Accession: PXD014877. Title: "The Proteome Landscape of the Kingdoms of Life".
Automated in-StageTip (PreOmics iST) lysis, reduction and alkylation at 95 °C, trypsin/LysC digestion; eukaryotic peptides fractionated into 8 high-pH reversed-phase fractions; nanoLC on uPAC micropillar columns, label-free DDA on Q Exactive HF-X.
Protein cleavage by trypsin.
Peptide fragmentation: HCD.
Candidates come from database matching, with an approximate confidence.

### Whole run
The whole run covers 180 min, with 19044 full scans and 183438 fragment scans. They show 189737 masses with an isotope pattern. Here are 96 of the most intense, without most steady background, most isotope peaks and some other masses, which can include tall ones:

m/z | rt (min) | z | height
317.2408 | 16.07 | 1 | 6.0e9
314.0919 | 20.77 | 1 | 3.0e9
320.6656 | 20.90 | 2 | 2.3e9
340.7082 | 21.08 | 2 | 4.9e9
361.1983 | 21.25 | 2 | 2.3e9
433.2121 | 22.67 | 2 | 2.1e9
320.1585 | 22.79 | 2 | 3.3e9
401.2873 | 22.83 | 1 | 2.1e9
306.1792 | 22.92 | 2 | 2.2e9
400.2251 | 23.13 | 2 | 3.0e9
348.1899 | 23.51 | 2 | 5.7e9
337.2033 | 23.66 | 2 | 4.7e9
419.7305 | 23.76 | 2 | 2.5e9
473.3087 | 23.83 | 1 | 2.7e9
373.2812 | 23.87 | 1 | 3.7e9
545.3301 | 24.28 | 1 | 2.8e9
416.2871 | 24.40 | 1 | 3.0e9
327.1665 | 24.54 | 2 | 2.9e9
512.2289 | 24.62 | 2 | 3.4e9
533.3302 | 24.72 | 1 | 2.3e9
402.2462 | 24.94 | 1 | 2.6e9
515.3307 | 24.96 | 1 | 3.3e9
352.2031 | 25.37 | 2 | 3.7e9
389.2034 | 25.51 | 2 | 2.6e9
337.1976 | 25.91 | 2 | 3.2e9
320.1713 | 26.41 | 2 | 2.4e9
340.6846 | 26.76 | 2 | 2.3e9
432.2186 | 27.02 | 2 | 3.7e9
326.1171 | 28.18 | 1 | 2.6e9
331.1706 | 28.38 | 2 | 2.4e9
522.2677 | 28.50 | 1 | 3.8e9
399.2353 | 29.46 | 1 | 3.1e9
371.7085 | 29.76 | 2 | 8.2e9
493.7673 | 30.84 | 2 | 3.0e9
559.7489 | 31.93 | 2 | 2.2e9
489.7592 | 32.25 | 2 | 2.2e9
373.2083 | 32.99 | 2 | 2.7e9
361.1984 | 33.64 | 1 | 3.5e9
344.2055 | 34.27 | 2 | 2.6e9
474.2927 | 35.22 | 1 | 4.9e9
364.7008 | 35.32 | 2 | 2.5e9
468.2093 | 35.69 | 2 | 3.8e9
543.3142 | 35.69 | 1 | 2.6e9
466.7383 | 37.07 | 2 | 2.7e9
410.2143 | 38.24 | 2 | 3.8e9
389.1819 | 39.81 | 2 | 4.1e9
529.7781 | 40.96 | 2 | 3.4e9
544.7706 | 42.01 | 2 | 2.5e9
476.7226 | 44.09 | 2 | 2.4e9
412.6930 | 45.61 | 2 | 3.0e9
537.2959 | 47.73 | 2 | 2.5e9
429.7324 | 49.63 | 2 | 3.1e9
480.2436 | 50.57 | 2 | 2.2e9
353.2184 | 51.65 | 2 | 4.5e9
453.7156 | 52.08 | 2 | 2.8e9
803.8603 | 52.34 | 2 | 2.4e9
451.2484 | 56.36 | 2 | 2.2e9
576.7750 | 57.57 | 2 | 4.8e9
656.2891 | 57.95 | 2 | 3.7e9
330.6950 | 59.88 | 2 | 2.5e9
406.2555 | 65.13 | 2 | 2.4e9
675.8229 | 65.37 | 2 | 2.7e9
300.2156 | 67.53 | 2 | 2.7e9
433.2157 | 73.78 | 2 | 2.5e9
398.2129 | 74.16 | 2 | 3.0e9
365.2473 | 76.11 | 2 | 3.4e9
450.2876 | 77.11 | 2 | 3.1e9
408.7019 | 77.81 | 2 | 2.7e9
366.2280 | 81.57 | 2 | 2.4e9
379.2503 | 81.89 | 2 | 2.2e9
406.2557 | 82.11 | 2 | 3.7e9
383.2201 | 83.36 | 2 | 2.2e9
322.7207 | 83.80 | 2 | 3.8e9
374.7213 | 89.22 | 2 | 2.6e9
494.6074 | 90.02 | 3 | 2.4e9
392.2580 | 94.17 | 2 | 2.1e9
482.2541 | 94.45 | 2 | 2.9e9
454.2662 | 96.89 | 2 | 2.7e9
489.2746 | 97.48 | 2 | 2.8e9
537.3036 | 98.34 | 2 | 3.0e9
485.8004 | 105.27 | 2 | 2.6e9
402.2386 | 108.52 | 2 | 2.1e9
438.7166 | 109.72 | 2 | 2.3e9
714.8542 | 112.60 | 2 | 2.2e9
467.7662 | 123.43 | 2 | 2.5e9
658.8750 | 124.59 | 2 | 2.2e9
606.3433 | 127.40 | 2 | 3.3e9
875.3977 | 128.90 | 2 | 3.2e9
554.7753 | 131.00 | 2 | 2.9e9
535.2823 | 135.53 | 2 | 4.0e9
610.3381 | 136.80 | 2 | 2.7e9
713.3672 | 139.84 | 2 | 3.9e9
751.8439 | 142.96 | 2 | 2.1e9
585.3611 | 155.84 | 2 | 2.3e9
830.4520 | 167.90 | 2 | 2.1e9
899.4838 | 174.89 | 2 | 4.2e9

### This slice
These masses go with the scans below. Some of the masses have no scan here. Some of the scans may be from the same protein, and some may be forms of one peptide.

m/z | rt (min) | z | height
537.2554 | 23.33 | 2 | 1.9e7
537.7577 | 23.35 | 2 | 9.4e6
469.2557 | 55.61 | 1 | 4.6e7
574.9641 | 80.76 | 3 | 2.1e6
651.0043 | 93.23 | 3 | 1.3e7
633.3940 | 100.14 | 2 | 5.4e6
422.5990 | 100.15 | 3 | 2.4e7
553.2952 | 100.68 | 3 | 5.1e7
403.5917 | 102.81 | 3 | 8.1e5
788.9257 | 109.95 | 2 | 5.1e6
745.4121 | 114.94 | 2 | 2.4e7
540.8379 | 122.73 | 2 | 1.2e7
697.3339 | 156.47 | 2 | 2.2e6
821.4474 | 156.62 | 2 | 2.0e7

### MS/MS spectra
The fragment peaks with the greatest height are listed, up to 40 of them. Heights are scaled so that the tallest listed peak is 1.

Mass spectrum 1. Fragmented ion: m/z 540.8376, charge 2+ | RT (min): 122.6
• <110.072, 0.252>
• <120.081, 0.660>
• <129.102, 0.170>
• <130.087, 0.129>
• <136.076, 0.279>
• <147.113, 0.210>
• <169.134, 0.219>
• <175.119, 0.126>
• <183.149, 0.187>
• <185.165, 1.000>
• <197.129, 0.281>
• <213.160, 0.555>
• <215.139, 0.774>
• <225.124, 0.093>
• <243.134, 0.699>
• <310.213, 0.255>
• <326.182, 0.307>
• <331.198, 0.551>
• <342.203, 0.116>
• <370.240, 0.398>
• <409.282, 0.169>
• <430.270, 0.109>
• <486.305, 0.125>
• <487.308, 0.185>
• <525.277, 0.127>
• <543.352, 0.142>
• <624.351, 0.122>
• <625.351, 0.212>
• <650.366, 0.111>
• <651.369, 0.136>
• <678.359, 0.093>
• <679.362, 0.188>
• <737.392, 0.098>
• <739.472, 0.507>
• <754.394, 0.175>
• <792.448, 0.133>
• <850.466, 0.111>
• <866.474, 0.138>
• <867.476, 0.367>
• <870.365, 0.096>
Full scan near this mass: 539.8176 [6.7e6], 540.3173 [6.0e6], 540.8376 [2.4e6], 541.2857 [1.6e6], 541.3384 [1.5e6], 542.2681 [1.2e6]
Possible sequences: {"EIVPVLVPSK": "99%"}
Protein: Acetyl-CoA acetyltransferase 2 (ACAT2, A0A8V0XH76)
Fragment annotation:
129.102  y1-H2O
130.087  y1-NH3
147.113  y1
215.139  a2
225.124  b2-H2O
243.134  b2
310.213  internal IVP
331.198  y3
342.203  b3
370.240  y7 2+
409.282  internal IVPV
430.270  y4
543.352  y5
739.472  y7

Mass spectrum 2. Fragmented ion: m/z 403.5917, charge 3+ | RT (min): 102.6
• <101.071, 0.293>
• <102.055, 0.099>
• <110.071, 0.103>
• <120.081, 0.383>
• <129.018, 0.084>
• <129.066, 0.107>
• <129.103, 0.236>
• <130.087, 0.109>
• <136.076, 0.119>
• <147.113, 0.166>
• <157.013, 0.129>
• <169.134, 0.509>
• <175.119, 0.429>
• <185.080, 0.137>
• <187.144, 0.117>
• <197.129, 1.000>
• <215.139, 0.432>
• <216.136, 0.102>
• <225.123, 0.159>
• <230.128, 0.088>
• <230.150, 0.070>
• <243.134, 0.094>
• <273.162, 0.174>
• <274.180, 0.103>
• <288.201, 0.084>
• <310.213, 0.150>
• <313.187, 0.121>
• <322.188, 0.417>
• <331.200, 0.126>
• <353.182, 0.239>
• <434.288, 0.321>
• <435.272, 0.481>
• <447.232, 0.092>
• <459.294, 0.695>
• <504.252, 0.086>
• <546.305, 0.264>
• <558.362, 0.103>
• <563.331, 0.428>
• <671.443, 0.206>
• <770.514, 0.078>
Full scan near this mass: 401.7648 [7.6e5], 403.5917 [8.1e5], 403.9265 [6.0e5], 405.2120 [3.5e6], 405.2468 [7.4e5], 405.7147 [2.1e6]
Against scan 1, this peptide measures about 128.09 Da heavier. Shared peaks include that scan's b2 and y1. Moved by the same mass, divided by the ion's charge: that scan's y3 to 459.294 (y4 here), y4 to 558.362 (y5 here), y5 to 671.443 (y6 here), y7 2+ to 434.288 (y8 2+ here).
Possible sequences: {"EIVPVLVPSKK": "99%"}
Protein: Acetyl-CoA acetyltransferase 2 (ACAT2, A0A8V0XH76)
Fragment annotation:
102.055  a1
129.103  y1-H2O
130.087  y1-NH3
147.113  y1
215.139  a2
225.123  b2-H2O
230.150  y4 2+
243.134  b2
310.213  internal IVP
313.187  internal PSK
434.288  y8 2+
459.294  y4
558.362  y5
671.443  y6
770.514  y7

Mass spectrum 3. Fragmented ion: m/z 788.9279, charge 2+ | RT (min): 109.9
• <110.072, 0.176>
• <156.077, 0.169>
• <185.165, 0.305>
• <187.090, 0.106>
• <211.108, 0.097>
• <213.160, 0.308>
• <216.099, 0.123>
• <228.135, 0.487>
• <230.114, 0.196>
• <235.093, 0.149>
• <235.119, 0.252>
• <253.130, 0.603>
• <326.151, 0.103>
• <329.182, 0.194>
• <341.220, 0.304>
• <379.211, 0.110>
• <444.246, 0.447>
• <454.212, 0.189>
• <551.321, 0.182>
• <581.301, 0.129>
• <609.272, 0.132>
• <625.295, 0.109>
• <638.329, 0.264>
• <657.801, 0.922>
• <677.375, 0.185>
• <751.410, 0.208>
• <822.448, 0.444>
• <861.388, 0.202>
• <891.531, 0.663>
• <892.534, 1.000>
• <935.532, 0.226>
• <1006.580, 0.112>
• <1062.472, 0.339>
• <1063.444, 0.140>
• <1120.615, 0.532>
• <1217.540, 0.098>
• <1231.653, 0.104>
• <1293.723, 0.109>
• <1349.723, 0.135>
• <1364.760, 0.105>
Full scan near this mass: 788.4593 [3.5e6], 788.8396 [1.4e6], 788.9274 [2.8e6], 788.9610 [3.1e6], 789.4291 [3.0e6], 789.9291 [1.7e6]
Possible sequences: {"INTQGGAIALGHPLGAS": "99%"}
Protein: Acetyl-CoA acetyltransferase 2 (ACAT2, A0A8V0XH76)
Fragment annotation:
110.072  imm. H
211.108  b2-NH3
216.099  y3-H2O
228.135  b2
329.182  b3
379.211  internal ALGH
444.246  y5
581.301  y6
625.295  b7-NH3
638.329  y7
751.410  y8
822.448  y9
935.532  y10
1006.580  y11
1120.615  y13
1231.653  y14-NH3
1349.723  y15

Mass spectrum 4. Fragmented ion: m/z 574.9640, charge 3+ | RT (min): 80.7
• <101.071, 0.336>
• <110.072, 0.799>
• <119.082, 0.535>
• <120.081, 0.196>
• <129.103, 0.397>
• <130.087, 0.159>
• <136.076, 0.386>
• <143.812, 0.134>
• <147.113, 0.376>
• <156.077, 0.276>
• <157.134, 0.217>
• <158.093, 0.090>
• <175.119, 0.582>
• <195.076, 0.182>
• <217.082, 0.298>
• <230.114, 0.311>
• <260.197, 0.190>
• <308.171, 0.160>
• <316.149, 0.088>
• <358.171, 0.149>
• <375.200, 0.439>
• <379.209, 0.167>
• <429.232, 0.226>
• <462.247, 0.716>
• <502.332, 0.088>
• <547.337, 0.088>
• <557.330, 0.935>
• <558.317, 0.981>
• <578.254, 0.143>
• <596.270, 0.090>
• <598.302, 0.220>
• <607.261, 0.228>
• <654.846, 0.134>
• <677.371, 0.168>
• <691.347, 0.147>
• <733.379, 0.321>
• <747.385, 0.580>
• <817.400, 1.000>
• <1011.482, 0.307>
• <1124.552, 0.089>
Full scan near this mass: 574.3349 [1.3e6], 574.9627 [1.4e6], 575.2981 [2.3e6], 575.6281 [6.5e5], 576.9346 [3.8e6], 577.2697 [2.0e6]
Possible sequences: {"TQGGAIALGHPLGASGC[+57.0215]R": "90%"}
Protein: Acetyl-CoA acetyltransferase 2 (ACAT2, A0A8V0XH76)
Fragment annotation:
101.071  imm. Q
110.072  imm. H
158.093  y1-NH3
175.119  y1
230.114  b2
308.171  internal LGH
379.209  internal ALGH
598.302  y12 2+
607.261  y6
654.846  y13 2+
747.385  y16 2+
817.400  y8
1011.482  y10
1124.552  y11

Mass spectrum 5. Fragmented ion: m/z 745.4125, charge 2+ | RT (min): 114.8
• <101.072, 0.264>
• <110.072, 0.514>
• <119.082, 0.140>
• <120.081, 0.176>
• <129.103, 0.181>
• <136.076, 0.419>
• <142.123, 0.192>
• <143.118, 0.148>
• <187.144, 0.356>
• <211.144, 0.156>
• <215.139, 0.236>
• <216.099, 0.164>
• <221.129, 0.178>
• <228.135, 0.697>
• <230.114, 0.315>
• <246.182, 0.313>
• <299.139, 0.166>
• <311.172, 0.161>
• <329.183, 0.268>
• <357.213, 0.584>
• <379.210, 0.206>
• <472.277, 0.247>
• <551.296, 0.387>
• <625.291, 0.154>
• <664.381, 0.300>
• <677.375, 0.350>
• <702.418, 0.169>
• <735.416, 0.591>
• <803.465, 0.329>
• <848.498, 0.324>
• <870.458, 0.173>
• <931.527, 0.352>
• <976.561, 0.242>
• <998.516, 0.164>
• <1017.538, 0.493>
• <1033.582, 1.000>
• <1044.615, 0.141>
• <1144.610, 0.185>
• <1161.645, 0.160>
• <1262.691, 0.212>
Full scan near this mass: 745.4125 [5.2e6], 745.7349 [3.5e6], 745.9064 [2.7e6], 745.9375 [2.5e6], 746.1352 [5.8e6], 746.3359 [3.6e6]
Against scan 3, the neutral mass is about 87.03 Da lighter. Recurring here: scan 3's b2 and b3. Shifted by that mass: scan 3's y5 to 357.213 (y4 here), y7 to 551.296 (y6 here), y8 to 664.381 (y7 here), y9 to 735.416 (y8 here), y10 to 848.498 (y9 here).
Possible sequences: {"INTQGGAIALGHPLGA": "99%"}
Protein: Acetyl-CoA acetyltransferase 2 (ACAT2, A0A8V0XH76)
Fragment annotation:
101.072  imm. Q
110.072  imm. H
211.144  internal PL
216.099  internal NT
228.135  b2
230.114  internal TQ
311.172  b3-H2O
329.183  b3
357.213  y4
379.210  internal ALGH
551.296  y6
625.291  b7-NH3
664.381  y7
735.416  y8
848.498  y9
976.561  y11
1033.582  y12
1144.610  y13-NH3
1161.645  y13
1262.691  y14

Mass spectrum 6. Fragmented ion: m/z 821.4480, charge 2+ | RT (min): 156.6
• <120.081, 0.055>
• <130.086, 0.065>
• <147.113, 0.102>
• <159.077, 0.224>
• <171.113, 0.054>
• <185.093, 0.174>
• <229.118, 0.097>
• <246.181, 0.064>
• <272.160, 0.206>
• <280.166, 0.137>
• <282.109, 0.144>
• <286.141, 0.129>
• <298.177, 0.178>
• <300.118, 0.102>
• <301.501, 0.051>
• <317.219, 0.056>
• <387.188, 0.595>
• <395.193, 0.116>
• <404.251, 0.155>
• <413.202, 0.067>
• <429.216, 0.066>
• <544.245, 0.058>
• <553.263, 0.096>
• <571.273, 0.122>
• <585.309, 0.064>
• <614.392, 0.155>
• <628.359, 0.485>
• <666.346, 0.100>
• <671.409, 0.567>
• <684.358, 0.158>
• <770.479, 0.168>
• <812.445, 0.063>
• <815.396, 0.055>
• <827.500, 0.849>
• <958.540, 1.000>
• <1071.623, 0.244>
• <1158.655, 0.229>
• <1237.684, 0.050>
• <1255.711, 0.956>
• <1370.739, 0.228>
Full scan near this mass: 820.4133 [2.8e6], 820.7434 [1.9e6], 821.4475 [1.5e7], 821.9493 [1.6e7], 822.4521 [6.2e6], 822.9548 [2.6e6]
Possible sequences: {"TGIDPSIMGVGPISAVK": "99%"}
Protein: Acetyl-CoA acetyltransferase 2 (ACAT2, A0A8V0XH76)
Fragment annotation:
130.086  y1-NH3
147.113  y1
159.077  b2
171.113  internal GI
185.093  internal PS
229.118  internal ID
246.181  y2
272.160  b3
280.166  internal PSI-H2O
282.109  internal DPS-H2O
286.141  internal GID
298.177  internal PSI
300.118  internal DPS
317.219  y3
387.188  b4
404.251  y4
413.202  internal IDPS
429.216  internal PSIM
553.263  b6-H2O
571.273  b6
585.309  internal PSIMGV
614.392  y6
628.359  y13 2+
666.346  b7-H2O
671.409  y7
684.358  b7
770.479  y8
812.445  p-H2O 2+
815.396  b8
827.500  y9
958.540  y10
1071.623  y11
1158.655  y12
1255.711  y13
1370.739  y14

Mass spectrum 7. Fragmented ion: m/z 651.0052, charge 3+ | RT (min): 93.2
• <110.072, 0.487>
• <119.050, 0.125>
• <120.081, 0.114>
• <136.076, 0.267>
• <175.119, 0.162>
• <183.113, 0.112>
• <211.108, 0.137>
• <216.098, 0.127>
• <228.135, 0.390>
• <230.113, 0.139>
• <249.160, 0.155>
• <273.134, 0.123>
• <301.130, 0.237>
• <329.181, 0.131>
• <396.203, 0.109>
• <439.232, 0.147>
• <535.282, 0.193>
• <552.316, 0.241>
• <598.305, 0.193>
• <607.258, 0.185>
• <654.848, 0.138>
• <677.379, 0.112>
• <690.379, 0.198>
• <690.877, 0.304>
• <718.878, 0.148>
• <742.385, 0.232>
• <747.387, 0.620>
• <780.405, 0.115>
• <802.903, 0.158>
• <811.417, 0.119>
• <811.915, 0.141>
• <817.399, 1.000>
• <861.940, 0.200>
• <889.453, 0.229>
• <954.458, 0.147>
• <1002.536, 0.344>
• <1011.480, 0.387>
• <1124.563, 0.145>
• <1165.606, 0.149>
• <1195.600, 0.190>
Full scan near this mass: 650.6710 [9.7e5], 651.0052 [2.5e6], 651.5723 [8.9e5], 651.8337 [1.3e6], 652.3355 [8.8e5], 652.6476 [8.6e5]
Possible sequences: {"INTQGGAIALGHPLGASGC[+57.0215]R isolated at M+1": "99%"}
Protein: Acetyl-CoA acetyltransferase 2 (ACAT2, A0A8V0XH76)
Fragment annotation:
110.072  imm. H
175.119  y1
211.108  b2-NH3
216.098  internal NT
228.135  b2
230.113  internal TQ
329.181  b3
439.232  b4-H2O
598.305  y12 2+
607.258  y6
654.848  y13 2+
718.878  y15 2+
747.387  y16 2+
802.903  y17-NH3 2+
811.417  y17 2+
811.915  y17 2+ isotope
817.399  y8
861.940  y18 2+
954.458  y9
1011.480  y10
1124.563  y11
1195.600  y12

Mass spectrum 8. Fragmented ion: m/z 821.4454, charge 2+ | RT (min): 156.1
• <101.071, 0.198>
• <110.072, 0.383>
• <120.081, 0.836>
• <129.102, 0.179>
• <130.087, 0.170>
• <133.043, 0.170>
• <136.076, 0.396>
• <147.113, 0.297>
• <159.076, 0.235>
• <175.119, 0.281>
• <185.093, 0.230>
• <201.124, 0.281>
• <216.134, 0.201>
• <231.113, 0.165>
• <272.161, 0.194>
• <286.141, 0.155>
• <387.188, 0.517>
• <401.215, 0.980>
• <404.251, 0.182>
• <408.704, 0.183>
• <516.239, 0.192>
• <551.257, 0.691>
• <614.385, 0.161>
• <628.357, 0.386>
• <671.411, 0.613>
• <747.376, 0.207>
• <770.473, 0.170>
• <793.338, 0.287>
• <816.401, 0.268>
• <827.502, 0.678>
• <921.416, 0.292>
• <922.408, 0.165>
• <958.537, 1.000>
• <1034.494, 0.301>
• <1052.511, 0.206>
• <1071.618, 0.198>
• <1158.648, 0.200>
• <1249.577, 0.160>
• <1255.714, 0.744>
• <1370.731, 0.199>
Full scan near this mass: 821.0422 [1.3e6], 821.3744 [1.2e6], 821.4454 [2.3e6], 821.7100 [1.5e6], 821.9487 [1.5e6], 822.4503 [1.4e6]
Same precursor as scan 6. Recurring here: scan 6's y8, y9, y10, y11, y12, y13, y13 2+ and y14.
Possible sequences: {"TGIDPSIMGVGPISAVK": "99%"}
Protein: Acetyl-CoA acetyltransferase 2 (ACAT2, A0A8V0XH76)
Fragment annotation:
129.102  y1-H2O
130.087  y1-NH3
147.113  y1
159.076  b2
185.093  internal PS
201.124  internal SI
272.161  b3
286.141  internal GID
387.188  b4
404.251  y4
614.385  y6
628.357  y13 2+
671.411  y7
770.473  y8
827.502  y9
958.537  y10
1071.618  y11
1158.648  y12
1255.714  y13
1370.731  y14

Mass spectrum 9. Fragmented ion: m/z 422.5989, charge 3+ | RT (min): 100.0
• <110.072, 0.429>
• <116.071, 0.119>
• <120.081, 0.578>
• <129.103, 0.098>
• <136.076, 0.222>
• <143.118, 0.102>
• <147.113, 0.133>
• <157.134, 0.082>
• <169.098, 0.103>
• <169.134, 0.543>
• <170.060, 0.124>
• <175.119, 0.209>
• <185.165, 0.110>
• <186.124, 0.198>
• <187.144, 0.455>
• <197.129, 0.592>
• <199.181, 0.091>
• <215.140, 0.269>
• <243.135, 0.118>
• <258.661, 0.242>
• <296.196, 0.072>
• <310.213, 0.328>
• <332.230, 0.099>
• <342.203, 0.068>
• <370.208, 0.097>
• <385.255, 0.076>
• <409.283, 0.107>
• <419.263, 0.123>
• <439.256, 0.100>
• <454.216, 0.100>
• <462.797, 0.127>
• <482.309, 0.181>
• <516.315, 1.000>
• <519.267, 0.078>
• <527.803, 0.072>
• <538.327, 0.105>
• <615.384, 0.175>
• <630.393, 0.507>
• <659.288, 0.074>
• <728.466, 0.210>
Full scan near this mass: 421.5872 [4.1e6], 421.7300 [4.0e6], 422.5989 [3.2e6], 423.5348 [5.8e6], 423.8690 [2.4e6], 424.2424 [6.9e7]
Compared with scan 2, this peptide measures about 57.02 Da heavier. Recurring here: that scan's b2 and y1. Moved by the same mass, divided by the ion's charge: that scan's y4 to 516.315, y4 2+ to 258.661, y5 to 615.384, y6 to 728.466, y8 2+ to 462.797.
Possible sequences: {"EIVPVLVPSK[+57.0215]K": "90%"}
Protein: Acetyl-CoA acetyltransferase 2 (ACAT2, A0A8V0XH76)
Fragment annotation:
129.103  y1-H2O
147.113  y1
215.140  a2
243.135  b2
258.661  y4 2+
296.196  internal VPV
310.213  internal IVP
332.230  y2
342.203  b3
370.208  internal PSK[+57.0215]
409.283  internal IVPV
419.263  y3
439.256  b4
462.797  y8 2+
516.315  y4
538.327  b5
615.384  y5
728.466  y6

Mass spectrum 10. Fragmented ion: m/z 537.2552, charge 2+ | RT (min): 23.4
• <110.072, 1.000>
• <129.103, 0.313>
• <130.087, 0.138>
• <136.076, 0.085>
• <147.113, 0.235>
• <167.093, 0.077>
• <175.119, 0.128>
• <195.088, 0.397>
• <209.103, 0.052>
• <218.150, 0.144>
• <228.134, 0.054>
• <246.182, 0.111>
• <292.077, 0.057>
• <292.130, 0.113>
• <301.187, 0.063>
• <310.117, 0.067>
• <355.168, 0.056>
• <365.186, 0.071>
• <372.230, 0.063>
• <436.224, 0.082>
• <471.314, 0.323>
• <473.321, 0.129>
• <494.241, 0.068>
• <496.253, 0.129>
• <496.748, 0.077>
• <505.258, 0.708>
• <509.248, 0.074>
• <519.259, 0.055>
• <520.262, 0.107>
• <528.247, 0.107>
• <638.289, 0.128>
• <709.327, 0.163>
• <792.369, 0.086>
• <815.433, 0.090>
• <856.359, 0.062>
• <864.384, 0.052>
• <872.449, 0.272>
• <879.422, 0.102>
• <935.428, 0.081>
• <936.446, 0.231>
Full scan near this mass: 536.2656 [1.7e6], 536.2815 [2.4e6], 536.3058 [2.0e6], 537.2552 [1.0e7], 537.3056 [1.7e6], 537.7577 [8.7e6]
Possible sequences: {"HGSNLEAM[+15.9949]AK": "98%"}
Protein: Acetyl-CoA acetyltransferase 2 (ACAT2, A0A8V0XH76)
Fragment annotation:
110.072  imm. H
129.103  y1-H2O
130.087  y1-NH3
147.113  y1
167.093  a2
195.088  b2
218.150  y2
228.134  internal NL
301.187  y3-CH4SO
355.168  b7 2+
365.186  y3
436.224  y4
505.258  p-CH4SO 2+
509.248  b5
528.247  p-H2O 2+
638.289  b6
709.327  b7
792.369  b8-CH4SO
815.433  y8-CH4SO
856.359  b8
872.449  y9-CH4SO
879.422  y8
936.446  y9

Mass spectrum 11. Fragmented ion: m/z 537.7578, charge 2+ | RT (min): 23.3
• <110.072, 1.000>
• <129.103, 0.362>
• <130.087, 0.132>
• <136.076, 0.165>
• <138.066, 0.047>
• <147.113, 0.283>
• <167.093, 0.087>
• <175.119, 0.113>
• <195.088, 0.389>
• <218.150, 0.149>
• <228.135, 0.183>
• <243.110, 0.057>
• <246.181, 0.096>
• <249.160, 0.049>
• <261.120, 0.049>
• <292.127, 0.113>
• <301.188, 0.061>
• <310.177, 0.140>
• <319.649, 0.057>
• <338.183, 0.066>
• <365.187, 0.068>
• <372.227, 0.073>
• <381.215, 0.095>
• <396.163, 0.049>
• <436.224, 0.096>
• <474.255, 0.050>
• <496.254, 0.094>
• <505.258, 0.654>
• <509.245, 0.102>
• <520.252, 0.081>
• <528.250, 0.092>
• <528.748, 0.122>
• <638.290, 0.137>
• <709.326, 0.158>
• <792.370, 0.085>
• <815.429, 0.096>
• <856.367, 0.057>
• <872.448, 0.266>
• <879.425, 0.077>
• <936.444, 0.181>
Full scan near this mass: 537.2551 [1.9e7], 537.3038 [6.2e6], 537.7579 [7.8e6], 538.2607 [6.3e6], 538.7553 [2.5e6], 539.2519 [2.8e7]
Possible sequences: {"HGSNLEAM[+15.9949]AK isolated at M+1": "99%"}
Protein: Acetyl-CoA acetyltransferase 2 (ACAT2, A0A8V0XH76)
Fragment annotation:
110.072  imm. H
129.103  y1-H2O
130.087  y1-NH3
147.113  y1
167.093  a2
195.088  b2
218.150  y2
228.135  internal NL
301.188  y3-CH4SO
319.649  b6 2+
365.187  y3
372.227  y4-CH4SO
396.163  b4
436.224  y4
505.258  p-CH4SO 2+
509.245  b5
528.250  p-H2O 2+
528.748  p-NH3 2+
638.290  b6
709.326  b7
792.370  b8-CH4SO
815.429  y8-CH4SO
856.367  b8
872.448  y9-CH4SO
879.425  y8
936.444  y9

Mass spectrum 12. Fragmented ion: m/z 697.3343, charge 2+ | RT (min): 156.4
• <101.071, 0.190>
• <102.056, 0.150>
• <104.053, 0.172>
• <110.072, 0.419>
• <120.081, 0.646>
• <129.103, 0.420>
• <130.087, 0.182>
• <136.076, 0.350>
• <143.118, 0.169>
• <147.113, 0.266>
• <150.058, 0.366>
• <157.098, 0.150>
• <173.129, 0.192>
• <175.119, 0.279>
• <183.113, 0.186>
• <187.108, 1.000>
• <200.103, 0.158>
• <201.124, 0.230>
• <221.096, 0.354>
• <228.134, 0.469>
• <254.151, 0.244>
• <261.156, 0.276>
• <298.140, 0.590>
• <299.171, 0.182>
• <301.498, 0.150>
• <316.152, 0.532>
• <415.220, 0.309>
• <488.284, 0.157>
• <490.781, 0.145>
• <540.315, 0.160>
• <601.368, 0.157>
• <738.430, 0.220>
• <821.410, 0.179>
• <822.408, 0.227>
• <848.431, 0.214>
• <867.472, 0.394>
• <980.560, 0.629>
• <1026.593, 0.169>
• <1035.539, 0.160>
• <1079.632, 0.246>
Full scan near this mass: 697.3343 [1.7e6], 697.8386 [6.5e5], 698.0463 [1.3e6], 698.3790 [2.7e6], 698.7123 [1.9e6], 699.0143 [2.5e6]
Possible sequences: {"GVAALC[+57.0215]IGGGM[+15.9949]GIAM": "80%", "none of these": "20%"}
Protein: Acetyl-CoA acetyltransferase 2 (ACAT2, A0A8V0XH76), if the peptide is right
Fragment annotation:
104.053  imm. M
129.103  a2
150.058  y1
157.098  b2
221.096  y2
228.134  b3
299.171  b4

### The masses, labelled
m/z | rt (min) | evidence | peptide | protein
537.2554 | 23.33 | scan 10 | HGSNLEAM[+15.9949]AK | ACAT2
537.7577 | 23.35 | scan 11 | HGSNLEAM[+15.9949]AK isolated at M+1 | ACAT2
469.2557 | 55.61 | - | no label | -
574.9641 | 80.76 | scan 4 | TQGGAIALGHPLGASGC[+57.0215]R | ACAT2
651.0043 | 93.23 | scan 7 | INTQGGAIALGHPLGASGC[+57.0215]R isolated at M+1 | ACAT2
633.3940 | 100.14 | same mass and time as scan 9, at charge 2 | EIVPVLVPSK[+57.0215]K | ACAT2
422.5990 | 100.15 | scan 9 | EIVPVLVPSK[+57.0215]K | ACAT2
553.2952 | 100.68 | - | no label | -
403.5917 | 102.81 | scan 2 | EIVPVLVPSKK | ACAT2
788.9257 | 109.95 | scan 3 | INTQGGAIALGHPLGAS | ACAT2
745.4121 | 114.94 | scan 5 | INTQGGAIALGHPLGA | ACAT2
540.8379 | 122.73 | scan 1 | EIVPVLVPSK | ACAT2
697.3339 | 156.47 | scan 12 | GVAALC[+57.0215]IGGGM[+15.9949]GIAM (uncertain) | ACAT2, if the peptide is right
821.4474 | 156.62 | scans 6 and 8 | TGIDPSIMGVGPISAVK | ACAT2

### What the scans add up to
- Scans 1, 2, 3, 4, 5, 6, 7, 8, 9, 10 and 11: 8 peptides of Acetyl-CoA acetyltransferase 2 (ACAT2, A0A8V0XH76). These scans cover residues 264-274, 287-296, 349-365 and 405-424 of its 459 residues. Scan 12 may belong here too.